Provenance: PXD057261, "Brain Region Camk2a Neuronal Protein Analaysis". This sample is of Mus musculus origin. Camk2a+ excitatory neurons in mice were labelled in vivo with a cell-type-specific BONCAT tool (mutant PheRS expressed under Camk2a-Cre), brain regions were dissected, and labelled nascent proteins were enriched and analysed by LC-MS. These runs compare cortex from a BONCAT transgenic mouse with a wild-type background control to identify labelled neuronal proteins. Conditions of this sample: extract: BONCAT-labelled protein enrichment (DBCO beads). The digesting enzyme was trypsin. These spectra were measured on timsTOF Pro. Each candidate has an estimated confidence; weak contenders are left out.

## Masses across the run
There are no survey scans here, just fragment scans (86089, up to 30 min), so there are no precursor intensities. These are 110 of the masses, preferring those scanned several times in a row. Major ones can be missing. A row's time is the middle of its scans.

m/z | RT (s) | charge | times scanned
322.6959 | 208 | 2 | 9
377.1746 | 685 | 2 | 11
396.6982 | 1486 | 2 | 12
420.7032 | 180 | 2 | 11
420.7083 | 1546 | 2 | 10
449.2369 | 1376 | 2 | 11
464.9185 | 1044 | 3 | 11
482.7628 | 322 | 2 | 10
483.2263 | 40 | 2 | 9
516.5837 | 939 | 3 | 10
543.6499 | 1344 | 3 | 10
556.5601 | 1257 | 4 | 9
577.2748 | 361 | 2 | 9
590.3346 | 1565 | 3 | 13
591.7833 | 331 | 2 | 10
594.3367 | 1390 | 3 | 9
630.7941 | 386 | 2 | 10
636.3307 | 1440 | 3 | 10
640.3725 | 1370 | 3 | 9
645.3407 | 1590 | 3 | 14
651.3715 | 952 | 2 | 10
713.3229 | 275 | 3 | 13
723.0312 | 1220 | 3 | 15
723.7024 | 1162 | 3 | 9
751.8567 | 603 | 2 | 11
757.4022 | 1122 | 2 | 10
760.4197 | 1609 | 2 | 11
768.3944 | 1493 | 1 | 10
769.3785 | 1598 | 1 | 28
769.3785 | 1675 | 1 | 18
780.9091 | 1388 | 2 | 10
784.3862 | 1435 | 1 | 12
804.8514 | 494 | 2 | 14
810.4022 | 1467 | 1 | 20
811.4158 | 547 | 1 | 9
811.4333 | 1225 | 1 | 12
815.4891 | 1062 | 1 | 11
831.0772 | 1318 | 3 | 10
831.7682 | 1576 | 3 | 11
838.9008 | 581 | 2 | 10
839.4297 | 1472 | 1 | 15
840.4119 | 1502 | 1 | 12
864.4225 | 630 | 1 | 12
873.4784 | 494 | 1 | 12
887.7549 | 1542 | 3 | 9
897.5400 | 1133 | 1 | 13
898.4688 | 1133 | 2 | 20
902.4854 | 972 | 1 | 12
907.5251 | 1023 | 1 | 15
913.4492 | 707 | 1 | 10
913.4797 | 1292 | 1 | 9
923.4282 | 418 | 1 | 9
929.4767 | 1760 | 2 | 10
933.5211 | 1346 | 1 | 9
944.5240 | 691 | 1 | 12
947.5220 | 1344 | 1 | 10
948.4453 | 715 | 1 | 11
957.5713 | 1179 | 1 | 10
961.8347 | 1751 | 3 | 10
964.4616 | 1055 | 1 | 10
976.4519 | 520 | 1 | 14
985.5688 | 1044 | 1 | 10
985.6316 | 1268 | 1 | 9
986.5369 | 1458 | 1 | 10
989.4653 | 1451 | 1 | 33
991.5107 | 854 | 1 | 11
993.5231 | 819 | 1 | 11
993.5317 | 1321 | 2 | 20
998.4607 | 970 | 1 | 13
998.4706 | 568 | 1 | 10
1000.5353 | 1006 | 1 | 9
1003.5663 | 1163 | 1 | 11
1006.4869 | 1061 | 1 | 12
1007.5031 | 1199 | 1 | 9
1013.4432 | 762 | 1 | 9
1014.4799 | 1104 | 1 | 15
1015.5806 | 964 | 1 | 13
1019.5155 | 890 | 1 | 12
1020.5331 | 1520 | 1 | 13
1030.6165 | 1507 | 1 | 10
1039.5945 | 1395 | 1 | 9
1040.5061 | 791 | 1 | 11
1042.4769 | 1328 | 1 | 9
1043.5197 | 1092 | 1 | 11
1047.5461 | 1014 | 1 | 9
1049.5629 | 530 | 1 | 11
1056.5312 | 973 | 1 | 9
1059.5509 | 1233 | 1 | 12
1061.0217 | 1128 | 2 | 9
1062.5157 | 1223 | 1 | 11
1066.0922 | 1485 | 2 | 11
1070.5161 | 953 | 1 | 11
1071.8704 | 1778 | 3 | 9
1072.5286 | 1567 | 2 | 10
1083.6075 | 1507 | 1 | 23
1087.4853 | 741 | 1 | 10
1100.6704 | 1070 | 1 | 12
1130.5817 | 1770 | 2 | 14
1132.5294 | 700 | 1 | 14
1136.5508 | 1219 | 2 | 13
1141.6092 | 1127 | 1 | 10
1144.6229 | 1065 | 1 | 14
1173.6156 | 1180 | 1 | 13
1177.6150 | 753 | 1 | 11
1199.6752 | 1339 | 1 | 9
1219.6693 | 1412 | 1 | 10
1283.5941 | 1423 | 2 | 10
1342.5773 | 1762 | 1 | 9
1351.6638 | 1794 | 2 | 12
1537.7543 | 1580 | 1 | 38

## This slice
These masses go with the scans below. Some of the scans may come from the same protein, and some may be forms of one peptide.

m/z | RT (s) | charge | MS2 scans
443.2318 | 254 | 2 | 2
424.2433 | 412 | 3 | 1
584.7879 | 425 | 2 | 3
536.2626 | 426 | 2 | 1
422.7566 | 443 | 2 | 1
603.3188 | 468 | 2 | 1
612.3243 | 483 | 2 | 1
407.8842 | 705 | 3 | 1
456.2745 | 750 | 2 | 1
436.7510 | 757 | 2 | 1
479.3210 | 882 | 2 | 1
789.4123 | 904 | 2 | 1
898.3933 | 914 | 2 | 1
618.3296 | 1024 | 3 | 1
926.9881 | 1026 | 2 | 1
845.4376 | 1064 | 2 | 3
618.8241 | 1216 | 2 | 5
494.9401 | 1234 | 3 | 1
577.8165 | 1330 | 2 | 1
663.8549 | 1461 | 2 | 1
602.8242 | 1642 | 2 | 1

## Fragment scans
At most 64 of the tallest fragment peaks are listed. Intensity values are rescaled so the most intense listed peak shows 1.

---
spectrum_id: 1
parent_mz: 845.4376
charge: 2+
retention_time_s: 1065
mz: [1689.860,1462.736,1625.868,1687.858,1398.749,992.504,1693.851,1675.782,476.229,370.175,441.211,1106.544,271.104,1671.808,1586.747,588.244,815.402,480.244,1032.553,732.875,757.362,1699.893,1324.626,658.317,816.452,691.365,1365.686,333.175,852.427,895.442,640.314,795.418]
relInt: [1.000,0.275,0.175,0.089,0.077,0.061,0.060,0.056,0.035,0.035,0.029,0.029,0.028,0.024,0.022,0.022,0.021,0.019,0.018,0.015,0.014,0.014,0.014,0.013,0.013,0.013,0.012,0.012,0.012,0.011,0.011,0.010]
Hits:
1. NLPM(ox)SVTDIVKPGM(ox)R 90%
Peak identities: y4 476.23 | b6-H2O 640.31 | b6 658.32 | y9 1032.55 | y12 1365.69 | y13-CH4SO 1398.75 | y13 1462.74 | precursor 1689.86

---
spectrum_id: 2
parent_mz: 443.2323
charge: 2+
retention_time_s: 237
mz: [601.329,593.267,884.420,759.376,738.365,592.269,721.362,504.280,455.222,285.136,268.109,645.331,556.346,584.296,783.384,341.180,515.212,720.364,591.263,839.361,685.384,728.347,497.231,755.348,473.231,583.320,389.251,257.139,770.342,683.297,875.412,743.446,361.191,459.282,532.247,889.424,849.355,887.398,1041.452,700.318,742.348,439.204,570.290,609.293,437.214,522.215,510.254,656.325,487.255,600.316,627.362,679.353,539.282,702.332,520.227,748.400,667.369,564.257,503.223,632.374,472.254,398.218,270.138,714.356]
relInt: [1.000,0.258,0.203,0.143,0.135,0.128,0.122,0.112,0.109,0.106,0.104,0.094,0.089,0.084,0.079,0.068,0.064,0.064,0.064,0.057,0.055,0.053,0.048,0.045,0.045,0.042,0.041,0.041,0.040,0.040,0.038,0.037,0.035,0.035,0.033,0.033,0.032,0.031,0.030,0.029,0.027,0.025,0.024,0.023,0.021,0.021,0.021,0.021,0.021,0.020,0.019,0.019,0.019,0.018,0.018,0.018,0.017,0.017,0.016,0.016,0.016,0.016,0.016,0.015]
Hits:
1. FHPDKNK 90%
Peak identities: a2 257.14 | b2 285.14 | int(PDK) 341.18 | y6-NH3++ 361.19 | y3 389.25 | int(PDKN) 455.22 | y4-NH3 487.26 | y4 504.28 | y5-H2O 583.32 | y5-NH3 584.30 | y5 601.33 | y6-NH3 721.36

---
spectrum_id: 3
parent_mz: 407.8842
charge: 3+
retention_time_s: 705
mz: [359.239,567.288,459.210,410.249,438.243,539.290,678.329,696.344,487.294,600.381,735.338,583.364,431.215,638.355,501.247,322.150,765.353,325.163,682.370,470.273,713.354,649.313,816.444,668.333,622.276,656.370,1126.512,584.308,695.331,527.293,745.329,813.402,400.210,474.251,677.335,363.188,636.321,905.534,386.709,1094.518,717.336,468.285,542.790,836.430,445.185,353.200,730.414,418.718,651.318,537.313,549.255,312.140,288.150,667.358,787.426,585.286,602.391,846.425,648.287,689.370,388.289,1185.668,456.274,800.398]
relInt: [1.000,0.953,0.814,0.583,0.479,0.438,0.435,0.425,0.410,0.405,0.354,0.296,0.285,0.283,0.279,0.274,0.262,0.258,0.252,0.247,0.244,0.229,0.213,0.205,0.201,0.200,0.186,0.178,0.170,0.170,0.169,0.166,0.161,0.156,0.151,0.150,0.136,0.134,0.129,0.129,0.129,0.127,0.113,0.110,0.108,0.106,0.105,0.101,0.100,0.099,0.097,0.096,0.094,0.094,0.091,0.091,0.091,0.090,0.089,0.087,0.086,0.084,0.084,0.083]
Hits: no peptide assigned

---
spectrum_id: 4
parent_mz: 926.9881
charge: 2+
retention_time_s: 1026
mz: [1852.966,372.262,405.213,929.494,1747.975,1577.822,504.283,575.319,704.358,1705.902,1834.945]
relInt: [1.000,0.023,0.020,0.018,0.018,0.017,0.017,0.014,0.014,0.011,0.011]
Hits:
1. FKEVAEAYEVLSDPKK 90%
Peak identities: y3 372.26 | b3 405.21 | b4 504.28 | b5 575.32 | b6 704.36 | y14 1577.82 | y15 1705.90 | precursor 1852.97

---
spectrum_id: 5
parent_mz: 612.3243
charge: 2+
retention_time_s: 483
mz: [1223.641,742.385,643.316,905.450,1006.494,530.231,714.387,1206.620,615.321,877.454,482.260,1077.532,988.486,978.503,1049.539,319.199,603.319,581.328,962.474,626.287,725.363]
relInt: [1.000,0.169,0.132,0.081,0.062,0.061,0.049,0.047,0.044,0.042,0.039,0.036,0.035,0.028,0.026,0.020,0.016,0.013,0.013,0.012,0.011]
Hits:
1. RDGSNIVYTAK 99%
Peak identities: y3 319.20 | y4 482.26 | b5 530.23 | y5 581.33 | precursor-H2O++ 603.32 | a6 615.32 | b6-NH3 626.29 | b6 643.32 | a7 714.39 | b7-NH3 725.36 | b7 742.39 | a8 877.45 | b8 905.45 | a9 978.50 | b9-H2O 988.49 | b9 1006.49 | a10 1049.54 | b10 1077.53 | precursor 1223.64

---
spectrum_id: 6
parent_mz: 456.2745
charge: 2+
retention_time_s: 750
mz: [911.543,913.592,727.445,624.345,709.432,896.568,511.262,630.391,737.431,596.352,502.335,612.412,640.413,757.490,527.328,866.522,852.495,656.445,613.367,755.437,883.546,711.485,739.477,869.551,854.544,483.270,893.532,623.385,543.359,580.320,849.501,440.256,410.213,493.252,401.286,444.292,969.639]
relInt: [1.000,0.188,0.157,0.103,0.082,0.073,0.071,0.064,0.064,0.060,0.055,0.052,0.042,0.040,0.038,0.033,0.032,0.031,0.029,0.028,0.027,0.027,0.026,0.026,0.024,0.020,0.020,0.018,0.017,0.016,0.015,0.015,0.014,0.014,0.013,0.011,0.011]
Hits:
1. (fo)-RPQTLLR 80%
2. other 20%
Peak identities: y3 401.29 | b3 410.21 | a4 483.27 | b4-H2O 493.25 | y4 502.34 | b4 511.26 | a5 596.35 | y5-NH3 613.37 | b5 624.35 | y5 630.39 | y6-H2O 709.43 | y6 727.45 | b6 737.43 | precursor 911.54

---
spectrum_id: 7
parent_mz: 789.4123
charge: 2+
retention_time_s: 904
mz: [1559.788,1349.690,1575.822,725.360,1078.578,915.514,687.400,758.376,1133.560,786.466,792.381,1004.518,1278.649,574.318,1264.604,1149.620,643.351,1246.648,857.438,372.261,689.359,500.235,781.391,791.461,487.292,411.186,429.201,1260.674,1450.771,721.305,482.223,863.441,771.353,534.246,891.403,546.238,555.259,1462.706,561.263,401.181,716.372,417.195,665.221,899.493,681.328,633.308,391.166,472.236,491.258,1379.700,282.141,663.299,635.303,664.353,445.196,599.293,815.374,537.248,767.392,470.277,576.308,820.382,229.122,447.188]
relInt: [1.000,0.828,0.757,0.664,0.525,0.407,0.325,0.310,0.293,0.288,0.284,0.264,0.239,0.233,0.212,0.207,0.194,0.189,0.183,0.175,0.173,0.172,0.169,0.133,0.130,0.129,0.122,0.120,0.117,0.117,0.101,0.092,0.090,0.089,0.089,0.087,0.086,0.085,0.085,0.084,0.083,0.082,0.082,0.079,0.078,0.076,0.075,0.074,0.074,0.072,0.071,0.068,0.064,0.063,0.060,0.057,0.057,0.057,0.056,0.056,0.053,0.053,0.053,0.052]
Hits:
1. EVAEAYEVLSDPKK 99%
Peak identities: b2 229.12 | b3-H2O 282.14 | y3 372.26 | b4-H2O 411.19 | b4 429.20 | b5-H2O 482.22 | y4 487.29 | b5 500.24 | y5 574.32 | a6 635.30 | b6 663.30 | y6 687.40 | y13-NH3++ 716.37 | y7 786.47 | b8 891.40 | y8 915.51 | y9 1078.58 | y10 1149.62 | y11 1278.65 | y12 1349.69

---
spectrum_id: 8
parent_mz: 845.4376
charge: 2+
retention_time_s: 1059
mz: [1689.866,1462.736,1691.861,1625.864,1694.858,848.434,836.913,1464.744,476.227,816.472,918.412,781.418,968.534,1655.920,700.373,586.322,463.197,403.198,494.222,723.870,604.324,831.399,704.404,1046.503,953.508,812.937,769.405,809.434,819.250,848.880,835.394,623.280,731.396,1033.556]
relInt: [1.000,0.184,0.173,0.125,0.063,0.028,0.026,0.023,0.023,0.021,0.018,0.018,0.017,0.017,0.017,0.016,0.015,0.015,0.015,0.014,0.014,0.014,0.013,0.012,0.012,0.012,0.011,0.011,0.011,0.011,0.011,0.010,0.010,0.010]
Hits:
1. NLPM(ox)SVTDIVKPGM(ox)R 90%
Peak identities: y4 476.23 | y5 604.32 | y7 816.47 | precursor-NH3++ 836.91 | y13 1462.74 | precursor 1689.87

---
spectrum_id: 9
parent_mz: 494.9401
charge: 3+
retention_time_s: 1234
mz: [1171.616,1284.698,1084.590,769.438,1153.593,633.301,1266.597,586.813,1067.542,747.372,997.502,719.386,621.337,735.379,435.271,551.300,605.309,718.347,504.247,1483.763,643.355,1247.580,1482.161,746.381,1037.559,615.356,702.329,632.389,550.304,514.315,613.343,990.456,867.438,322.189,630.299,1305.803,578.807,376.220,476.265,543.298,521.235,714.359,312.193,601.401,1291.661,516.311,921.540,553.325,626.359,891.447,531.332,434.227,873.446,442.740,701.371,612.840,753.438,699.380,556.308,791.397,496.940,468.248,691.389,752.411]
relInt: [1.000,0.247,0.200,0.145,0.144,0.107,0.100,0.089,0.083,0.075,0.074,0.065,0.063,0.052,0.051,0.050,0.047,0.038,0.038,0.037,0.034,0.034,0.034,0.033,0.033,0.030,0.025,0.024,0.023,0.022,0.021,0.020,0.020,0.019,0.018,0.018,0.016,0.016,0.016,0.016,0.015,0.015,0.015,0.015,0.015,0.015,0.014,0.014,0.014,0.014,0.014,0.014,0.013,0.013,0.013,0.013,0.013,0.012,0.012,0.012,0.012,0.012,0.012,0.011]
Hits:
1. (fo)-GLLSSLDHTSIRR 85%
2. other 15%
Peak identities: b3 312.19 | y6-H2O++ 376.22 | y7-NH3++ 434.23 | y7++ 442.74 | b5-H2O 468.25 | y4-NH3 514.32 | y4 531.33 | y5-NH3 615.36 | y5 632.39 | b7 714.36 | y6-NH3 752.41 | y6 769.44 | y7-NH3 867.44 | y9-NH3 1067.54 | y9 1084.59 | y10-H2O 1153.59 | y10 1171.62 | y11 1284.70 | b12-NH3 1291.66

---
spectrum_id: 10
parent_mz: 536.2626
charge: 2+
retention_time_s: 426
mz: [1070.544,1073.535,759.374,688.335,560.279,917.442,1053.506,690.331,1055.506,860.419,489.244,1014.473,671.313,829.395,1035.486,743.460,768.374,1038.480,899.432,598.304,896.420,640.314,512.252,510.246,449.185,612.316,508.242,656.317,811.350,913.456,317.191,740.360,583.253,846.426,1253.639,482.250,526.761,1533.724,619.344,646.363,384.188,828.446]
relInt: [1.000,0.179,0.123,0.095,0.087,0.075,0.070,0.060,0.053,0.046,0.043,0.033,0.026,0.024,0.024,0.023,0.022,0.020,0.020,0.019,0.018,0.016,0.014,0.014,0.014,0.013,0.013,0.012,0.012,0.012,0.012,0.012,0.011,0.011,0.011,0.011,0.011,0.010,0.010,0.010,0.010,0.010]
Hits:
1. GPGTAQAGDAAR 99%
Peak identities: y3 317.19 | b5 384.19 | y5 489.24 | b6 512.25 | y6 560.28 | b8 640.31 | y7-NH3 671.31 | y7 688.34 | y8 759.37 | y9 860.42 | y10-H2O 899.43 | y10 917.44

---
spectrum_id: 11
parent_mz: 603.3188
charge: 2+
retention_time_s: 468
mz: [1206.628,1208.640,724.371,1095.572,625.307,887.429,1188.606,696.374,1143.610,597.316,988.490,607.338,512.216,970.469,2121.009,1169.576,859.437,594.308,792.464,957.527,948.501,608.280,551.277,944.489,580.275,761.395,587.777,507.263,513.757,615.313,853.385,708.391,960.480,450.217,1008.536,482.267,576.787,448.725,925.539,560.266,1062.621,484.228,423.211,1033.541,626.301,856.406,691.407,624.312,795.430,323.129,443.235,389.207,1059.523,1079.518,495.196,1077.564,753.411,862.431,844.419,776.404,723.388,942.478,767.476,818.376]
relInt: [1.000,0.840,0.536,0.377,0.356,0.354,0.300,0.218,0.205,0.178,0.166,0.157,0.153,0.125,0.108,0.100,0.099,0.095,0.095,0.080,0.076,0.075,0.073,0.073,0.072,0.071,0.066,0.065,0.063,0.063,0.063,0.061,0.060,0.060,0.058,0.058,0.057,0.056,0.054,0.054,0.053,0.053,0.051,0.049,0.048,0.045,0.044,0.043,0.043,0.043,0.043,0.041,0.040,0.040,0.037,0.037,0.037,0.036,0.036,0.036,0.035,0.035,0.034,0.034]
Compared with scan 5, the neutral mass is about 18.01 Da lighter. Shared peaks include scan 5's y4. Moved by the same mass: scan 5's b5 to 512.22, b6 to 625.31, b7 to 724.37, b8 to 887.43, b9 to 988.49.
Hits:
1. RD(-h2o)GSNIVYTAK 50%
2. RDGS(-h2o)NIVYTAK 35%
3. other 15%
Peak identities, taking the likeliest candidate: y4 482.27 | a5 484.23 | b5-NH3 495.20 | b5 512.22 | precursor-H2O++ 594.31 | b6-NH3 608.28 | b6 625.31 | b7 724.37 | a8 859.44 | b8 887.43 | b9-H2O 970.47 | b9 988.49 | b10 1059.52

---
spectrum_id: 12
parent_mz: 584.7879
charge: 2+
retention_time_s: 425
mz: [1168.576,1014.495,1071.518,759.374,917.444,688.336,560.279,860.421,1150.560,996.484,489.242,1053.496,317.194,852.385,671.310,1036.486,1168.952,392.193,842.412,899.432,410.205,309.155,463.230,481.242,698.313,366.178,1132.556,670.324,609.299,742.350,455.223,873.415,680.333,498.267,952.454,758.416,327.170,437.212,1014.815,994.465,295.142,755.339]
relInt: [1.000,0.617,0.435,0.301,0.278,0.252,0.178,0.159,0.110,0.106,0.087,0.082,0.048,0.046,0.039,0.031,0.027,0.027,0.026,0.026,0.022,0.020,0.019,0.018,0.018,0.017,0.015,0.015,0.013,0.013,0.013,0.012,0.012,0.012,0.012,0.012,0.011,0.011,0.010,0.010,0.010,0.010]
Relative to scan 10, this peptide measures about 97.05 Da heavier. Recurring here: that scan's y3, y5, y6, y7, y8, y9 and y10. Moved by the same mass: scan 10's b5 to 481.24 (b6 here), b6 to 609.30 (b7 here).
Hits:
1. PGPGTAQAGDAAR 99%
Peak identities: b4 309.16 | y3 317.19 | b5-H2O 392.19 | b5 410.21 | int(PGTAQ) 455.22 | b6-H2O 463.23 | b6 481.24 | y5 489.24 | y6 560.28 | b7 609.30 | y7-H2O 670.32 | y7-NH3 671.31 | b8 680.33 | y7 688.34 | y8-NH3 742.35 | y8 759.37 | y9-H2O 842.41 | b10 852.39 | y9 860.42 | y10-H2O 899.43 | y10 917.44 | b12 994.47 | y11-H2O 996.48 | y11 1014.50 | y12 1071.52 | precursor 1168.58

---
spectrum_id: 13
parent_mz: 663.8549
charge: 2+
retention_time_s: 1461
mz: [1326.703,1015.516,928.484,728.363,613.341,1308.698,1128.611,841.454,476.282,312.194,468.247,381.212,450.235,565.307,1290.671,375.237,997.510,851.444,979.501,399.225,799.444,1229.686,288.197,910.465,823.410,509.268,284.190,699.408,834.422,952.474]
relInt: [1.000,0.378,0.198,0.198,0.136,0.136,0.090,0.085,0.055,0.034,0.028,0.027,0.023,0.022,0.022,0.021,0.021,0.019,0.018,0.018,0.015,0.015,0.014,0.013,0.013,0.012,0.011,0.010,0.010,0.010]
Relative to scan 9, this peptide measures about 156.10 Da lighter. Shared peaks include that scan's b3. Shifted by that mass: that scan's y4 to 375.24 (y3 here), y5 to 476.28 (y4 here), y6 to 613.34 (y5 here), y9 to 928.48 (y8 here), y10 to 1015.52 (y9 here).
Hits:
1. (fo)-GLLSSLDHTSIR 85%
2. other 15%
Peak identities: b3 312.19 | y3 375.24 | b4-H2O 381.21 | b4 399.23 | b5-H2O 468.25 | y4 476.28 | y5 613.34 | y6 728.36 | y7 841.45 | y8-H2O 910.47 | y8 928.48 | b9 952.47 | y9-H2O 997.51 | y9 1015.52 | y10 1128.61 | precursor 1326.70

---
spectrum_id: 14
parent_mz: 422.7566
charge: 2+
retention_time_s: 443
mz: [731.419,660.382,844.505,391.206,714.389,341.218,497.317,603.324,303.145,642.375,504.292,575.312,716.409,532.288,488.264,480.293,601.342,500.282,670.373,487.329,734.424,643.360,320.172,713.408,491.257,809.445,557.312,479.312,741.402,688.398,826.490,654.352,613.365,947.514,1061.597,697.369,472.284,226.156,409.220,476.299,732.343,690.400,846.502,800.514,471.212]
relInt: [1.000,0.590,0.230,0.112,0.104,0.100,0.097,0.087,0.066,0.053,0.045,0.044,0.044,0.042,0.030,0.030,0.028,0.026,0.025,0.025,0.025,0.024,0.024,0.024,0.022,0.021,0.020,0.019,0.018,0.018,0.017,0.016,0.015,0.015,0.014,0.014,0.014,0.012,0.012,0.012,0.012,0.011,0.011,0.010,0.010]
Hits:
1. LAYRPPK 99%
Peak identities: y2-H2O 226.16 | int(YR) 320.17 | y3 341.22 | int(AYR) 391.21 | a4 476.30 | y4-H2O 479.31 | y4-NH3 480.29 | int(AYRP) 488.26 | y4 497.32 | b4 504.29 | b5 601.34 | y5-NH3 643.36 | y5 660.38 | y6-NH3 714.39 | y6 731.42 | precursor 844.51

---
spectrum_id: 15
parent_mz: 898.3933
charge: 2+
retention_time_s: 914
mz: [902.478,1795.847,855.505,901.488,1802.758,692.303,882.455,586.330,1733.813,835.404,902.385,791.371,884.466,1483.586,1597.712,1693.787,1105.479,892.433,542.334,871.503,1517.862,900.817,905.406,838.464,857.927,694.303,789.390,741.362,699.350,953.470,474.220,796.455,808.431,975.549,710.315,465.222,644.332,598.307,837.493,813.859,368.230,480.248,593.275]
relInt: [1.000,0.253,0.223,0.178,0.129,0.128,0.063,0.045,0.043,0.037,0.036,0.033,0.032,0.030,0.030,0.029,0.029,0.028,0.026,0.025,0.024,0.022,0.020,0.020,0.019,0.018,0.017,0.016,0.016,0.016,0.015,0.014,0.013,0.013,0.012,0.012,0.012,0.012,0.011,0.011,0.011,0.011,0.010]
Hits:
1. EALC(cam)GC(cam)SLNVPTM(ox)DGR 60%
2. other 40%
Peak identities: y6 692.30 | y7 791.37 | y8 905.41

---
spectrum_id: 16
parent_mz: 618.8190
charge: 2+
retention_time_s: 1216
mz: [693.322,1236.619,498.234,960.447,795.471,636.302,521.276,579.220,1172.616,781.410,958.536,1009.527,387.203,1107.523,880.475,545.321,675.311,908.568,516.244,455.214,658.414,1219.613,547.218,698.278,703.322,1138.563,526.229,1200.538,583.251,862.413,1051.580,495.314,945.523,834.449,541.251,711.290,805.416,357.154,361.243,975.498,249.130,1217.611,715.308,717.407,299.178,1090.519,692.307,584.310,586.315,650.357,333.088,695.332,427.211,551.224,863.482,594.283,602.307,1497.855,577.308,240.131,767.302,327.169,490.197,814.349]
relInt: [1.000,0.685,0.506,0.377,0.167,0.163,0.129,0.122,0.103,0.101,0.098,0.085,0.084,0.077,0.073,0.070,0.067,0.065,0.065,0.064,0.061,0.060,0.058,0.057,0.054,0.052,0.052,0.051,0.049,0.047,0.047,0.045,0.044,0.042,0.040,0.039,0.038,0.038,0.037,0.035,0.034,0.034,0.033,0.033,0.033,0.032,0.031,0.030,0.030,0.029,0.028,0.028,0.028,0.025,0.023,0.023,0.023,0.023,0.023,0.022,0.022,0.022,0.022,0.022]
Hits:
1. DYYHILGIDK 90%
Peak identities: a4 551.22 | b4 579.22 | y6 658.41 | b5 692.31 | y7 795.47 | b7 862.41 | y8 958.54 | b8 975.50 | b9 1090.52 | precursor 1236.62

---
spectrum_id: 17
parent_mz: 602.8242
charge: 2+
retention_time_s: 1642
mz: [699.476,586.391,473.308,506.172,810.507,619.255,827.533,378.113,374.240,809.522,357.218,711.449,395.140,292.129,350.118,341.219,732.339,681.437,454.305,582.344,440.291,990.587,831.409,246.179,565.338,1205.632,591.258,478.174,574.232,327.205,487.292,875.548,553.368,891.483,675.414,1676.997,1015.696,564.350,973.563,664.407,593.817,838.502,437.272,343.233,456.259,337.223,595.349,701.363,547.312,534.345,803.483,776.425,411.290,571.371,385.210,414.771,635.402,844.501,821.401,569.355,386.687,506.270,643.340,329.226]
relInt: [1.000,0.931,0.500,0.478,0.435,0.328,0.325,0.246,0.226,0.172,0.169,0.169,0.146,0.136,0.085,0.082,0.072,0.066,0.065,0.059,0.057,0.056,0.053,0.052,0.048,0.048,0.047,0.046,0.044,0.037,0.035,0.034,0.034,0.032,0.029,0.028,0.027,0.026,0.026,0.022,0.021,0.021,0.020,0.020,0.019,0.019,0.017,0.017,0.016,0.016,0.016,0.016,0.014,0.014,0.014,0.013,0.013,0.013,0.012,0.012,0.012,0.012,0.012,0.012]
Hits:
1. C(pyrocam)AYQILVQVK 75%
2. other 25%
Peak identities: y2 246.18 | int(YQ) 292.13 | int(VQV) 327.21 | int(LVQ) 341.22 | a3 350.12 | y3-NH3 357.22 | y3 374.24 | b3 378.11 | int(QILV) 454.31 | y4 473.31 | a4 478.17 | y8-NH3++ 487.29 | b4 506.17 | y5 586.39 | a5 591.26 | precursor-H2O++ 593.82 | b5 619.26 | y6 699.48 | b6 732.34 | y7-NH3 810.51 | y7 827.53 | b7 831.41 | y8-NH3 973.56 | y8 990.59

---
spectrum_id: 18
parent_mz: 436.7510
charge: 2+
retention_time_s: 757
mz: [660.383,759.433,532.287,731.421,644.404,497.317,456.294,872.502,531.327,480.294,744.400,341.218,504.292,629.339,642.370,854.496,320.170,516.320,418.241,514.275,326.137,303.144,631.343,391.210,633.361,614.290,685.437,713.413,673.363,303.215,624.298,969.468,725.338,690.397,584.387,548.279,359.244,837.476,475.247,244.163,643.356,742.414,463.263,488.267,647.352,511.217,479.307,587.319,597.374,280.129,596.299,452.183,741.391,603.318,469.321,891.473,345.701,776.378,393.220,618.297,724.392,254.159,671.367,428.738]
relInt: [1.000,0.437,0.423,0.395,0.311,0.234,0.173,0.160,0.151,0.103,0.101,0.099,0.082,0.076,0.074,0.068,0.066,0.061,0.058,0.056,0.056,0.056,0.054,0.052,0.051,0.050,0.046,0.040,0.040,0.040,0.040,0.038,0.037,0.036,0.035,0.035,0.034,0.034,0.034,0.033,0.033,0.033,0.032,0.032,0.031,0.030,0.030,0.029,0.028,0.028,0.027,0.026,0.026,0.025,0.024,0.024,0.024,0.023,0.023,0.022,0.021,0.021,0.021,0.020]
Compared with scan 14, this peptide measures about 27.99 Da heavier. Recurring here: scan 14's y3, y4, y5 and y6. Moved by the same mass: that scan's b4 to 532.29, b5 to 629.34.
Hits:
1. (fo)-LAYRPPK 85%
2. other 15%
Peak identities: y2 244.16 | int(RP) 254.16 | int(YR) 320.17 | y3 341.22 | int(AYR) 391.21 | y4-H2O 479.31 | y4-NH3 480.29 | y4 497.32 | a4 504.29 | b4-H2O 514.28 | b4 532.29 | b5 629.34 | y5-NH3 643.36 | y5 660.38 | y6 731.42 | precursor 872.50

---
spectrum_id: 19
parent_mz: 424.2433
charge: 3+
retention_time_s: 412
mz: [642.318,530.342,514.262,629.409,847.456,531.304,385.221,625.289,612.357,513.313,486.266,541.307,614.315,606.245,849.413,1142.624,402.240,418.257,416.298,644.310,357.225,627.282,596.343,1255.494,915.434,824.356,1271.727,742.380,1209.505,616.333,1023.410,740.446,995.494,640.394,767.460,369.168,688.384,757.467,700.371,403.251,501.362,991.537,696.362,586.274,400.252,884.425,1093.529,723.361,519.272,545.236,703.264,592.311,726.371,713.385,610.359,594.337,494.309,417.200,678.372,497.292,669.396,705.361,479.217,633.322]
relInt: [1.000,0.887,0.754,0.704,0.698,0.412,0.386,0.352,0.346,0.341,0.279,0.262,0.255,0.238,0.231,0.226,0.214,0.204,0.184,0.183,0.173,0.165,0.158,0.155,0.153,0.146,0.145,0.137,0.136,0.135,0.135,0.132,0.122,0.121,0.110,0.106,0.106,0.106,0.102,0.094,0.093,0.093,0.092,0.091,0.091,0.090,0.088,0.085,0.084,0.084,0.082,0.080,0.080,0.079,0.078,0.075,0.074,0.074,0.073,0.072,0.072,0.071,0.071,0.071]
Hits:
1. RVEEQVNLRK 99%
Peak identities: a3 357.23 | b3 385.22 | y3 416.30 | a4 486.27 | y4-NH3 513.31 | b4 514.26 | y4 530.34 | b5-NH3 625.29 | y5 629.41 | b5 642.32 | y6-NH3 740.45 | y6 757.47

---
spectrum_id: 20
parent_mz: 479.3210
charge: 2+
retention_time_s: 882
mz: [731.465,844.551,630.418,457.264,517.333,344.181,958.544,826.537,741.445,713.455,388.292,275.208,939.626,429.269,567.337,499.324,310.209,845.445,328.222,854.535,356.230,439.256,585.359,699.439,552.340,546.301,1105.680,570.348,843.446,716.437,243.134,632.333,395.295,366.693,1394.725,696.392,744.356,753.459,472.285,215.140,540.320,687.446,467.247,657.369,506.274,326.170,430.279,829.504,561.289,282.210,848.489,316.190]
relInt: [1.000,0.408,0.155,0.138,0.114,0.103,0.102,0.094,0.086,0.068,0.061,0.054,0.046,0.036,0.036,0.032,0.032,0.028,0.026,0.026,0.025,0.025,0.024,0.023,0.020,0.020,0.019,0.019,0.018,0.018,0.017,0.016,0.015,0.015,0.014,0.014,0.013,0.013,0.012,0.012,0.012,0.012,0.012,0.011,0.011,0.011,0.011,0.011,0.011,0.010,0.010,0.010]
Hits:
1. ILTIEIKK 99%
Peak identities: int(LT) 215.14 | int(IE) 243.13 | y2 275.21 | b3-H2O 310.21 | int(TIE-H2O) 326.17 | b3 328.22 | int(TIE) 344.18 | y3 388.29 | int(LTIE) 457.26 | y4-H2O 499.32 | y4 517.33 | b5-H2O 552.34 | b5 570.35 | y5 630.42 | y6-H2O 713.46 | y6 731.47 | y7-H2O 826.54 | y7 844.55

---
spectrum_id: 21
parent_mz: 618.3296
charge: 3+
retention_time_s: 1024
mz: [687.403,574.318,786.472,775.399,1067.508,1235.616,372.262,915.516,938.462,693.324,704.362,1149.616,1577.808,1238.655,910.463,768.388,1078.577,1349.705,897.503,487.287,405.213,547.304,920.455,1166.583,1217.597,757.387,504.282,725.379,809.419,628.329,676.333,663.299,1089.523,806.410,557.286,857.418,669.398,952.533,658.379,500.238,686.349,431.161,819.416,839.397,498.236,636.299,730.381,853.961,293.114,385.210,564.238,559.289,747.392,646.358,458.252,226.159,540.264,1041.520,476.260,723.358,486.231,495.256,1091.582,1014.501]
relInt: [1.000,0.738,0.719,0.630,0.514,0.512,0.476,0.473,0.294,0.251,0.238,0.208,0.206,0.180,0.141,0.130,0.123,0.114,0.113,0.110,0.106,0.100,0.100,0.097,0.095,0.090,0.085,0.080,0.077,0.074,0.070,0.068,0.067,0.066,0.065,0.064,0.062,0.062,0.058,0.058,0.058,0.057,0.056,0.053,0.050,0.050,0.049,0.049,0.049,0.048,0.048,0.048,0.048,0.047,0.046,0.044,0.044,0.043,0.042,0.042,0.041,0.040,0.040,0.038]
The same neutral mass as scan 4, in a different charge state and at about the same time. Recurring here: scan 4's b3, b4, b6, y3 and y14.
Hits:
1. FKEVAEAYEVLSDPKK 99%
Peak identities: int(YE) 293.11 | y3 372.26 | b3 405.21 | y4 487.29 | b4 504.28 | y5 574.32 | y6-H2O 669.40 | b6-H2O 686.35 | y6 687.40 | b6 704.36 | b7-H2O 757.39 | b7 775.40 | y7 786.47 | y8-H2O 897.50 | a8 910.46 | y8 915.52 | b8-H2O 920.46 | b8 938.46 | b9 1067.51 | y9 1078.58 | y10 1149.62 | b10 1166.58 | y12 1349.71 | y14 1577.81

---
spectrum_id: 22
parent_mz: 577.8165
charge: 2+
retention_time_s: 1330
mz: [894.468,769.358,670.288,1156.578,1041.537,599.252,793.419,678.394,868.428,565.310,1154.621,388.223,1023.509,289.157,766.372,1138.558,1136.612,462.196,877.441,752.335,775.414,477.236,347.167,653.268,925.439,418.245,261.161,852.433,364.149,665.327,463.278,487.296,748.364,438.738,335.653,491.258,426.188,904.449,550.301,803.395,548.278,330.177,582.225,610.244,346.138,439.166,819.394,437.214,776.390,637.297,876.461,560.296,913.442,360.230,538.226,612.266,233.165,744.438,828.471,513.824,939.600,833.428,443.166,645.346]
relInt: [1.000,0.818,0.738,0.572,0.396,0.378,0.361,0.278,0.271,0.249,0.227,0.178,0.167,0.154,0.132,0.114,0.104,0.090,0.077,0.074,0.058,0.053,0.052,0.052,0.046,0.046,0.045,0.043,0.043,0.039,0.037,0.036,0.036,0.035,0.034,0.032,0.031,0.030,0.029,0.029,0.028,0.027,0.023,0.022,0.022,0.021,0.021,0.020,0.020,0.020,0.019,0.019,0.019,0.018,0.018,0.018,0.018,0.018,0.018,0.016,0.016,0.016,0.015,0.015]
Hits:
1. LFTDLFDRK 99%
Peak identities: a2 233.17 | b2 261.16 | int(FTD-H2O) 346.14 | int(FTD) 364.15 | y3 418.25 | y7-H2O++ 438.74 | b4 477.24 | y4-NH3 548.28 | y4 565.31 | y5 678.39 | y6-H2O 775.41 | y6-NH3 776.39 | y6 793.42 | y7-H2O 876.46 | y7-NH3 877.44 | y7 894.47 | y8 1041.54 | precursor 1154.62

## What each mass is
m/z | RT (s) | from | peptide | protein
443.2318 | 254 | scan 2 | FHPDKNK | Dnajb4
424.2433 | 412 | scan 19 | RVEEQVNLRK | Sptb
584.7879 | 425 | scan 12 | PGPGTAQAGDAAR | Syngr3
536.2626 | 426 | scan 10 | GPGTAQAGDAAR | Syngr3
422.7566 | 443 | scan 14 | LAYRPPK | Cyc1
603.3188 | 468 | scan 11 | RD(-h2o)GSNIVYTAK (site uncertain) | Dnajb4
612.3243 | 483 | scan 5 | RDGSNIVYTAK | Dnajb4
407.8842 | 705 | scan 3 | unknown | -
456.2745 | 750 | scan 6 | (fo)-RPQTLLR (uncertain) | Syngr3, if the peptide is right
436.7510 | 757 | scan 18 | (fo)-LAYRPPK | Cyc1
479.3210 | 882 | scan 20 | ILTIEIKK | Dnajb4
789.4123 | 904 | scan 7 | EVAEAYEVLSDPKK | Dnajb4
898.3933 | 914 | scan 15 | EALC(cam)GC(cam)SLNVPTM(ox)DGR (uncertain) | Dnajb4, if the peptide is right
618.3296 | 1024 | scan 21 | FKEVAEAYEVLSDPKK | Dnajb4
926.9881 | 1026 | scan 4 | FKEVAEAYEVLSDPKK | Dnajb4
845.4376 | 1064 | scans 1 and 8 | NLPM(ox)SVTDIVKPGM(ox)R | Dnajb4
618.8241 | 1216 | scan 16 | DYYHILGIDK | Dnajb4
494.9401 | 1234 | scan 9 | (fo)-GLLSSLDHTSIRR | Cyc1
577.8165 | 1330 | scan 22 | LFTDLFDRK | Csnk1g3
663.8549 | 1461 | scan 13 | (fo)-GLLSSLDHTSIR | Cyc1
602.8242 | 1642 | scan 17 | C(pyrocam)AYQILVQVK (uncertain) | Ppp5c, if the peptide is right

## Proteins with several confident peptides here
- Scans 1, 2, 4, 5, 7, 8, 11, 16, 20 and 21: 7 peptides of DnaJ homolog subfamily B member 4 (Dnajb4, Q9D832). These scans cover residues 4-13, 31-37, 45-60, 199-206, 245-255 and 276-290 of its 337 residues. Scan 15 may belong here too.
- Scans 9, 13, 14 and 18: 3 peptides of Cytochrome c1, heme protein, mitochondrial (Cyc1, Q9D0M3). These scans cover residues 100-112 and 319-325 of its 325 residues.
- Scans 10 and 12: 2 peptides of Synaptogyrin-3 (Syngr3, Q8R191). These scans cover residues 135-147 of its 229 residues. Scan 6 may belong here too.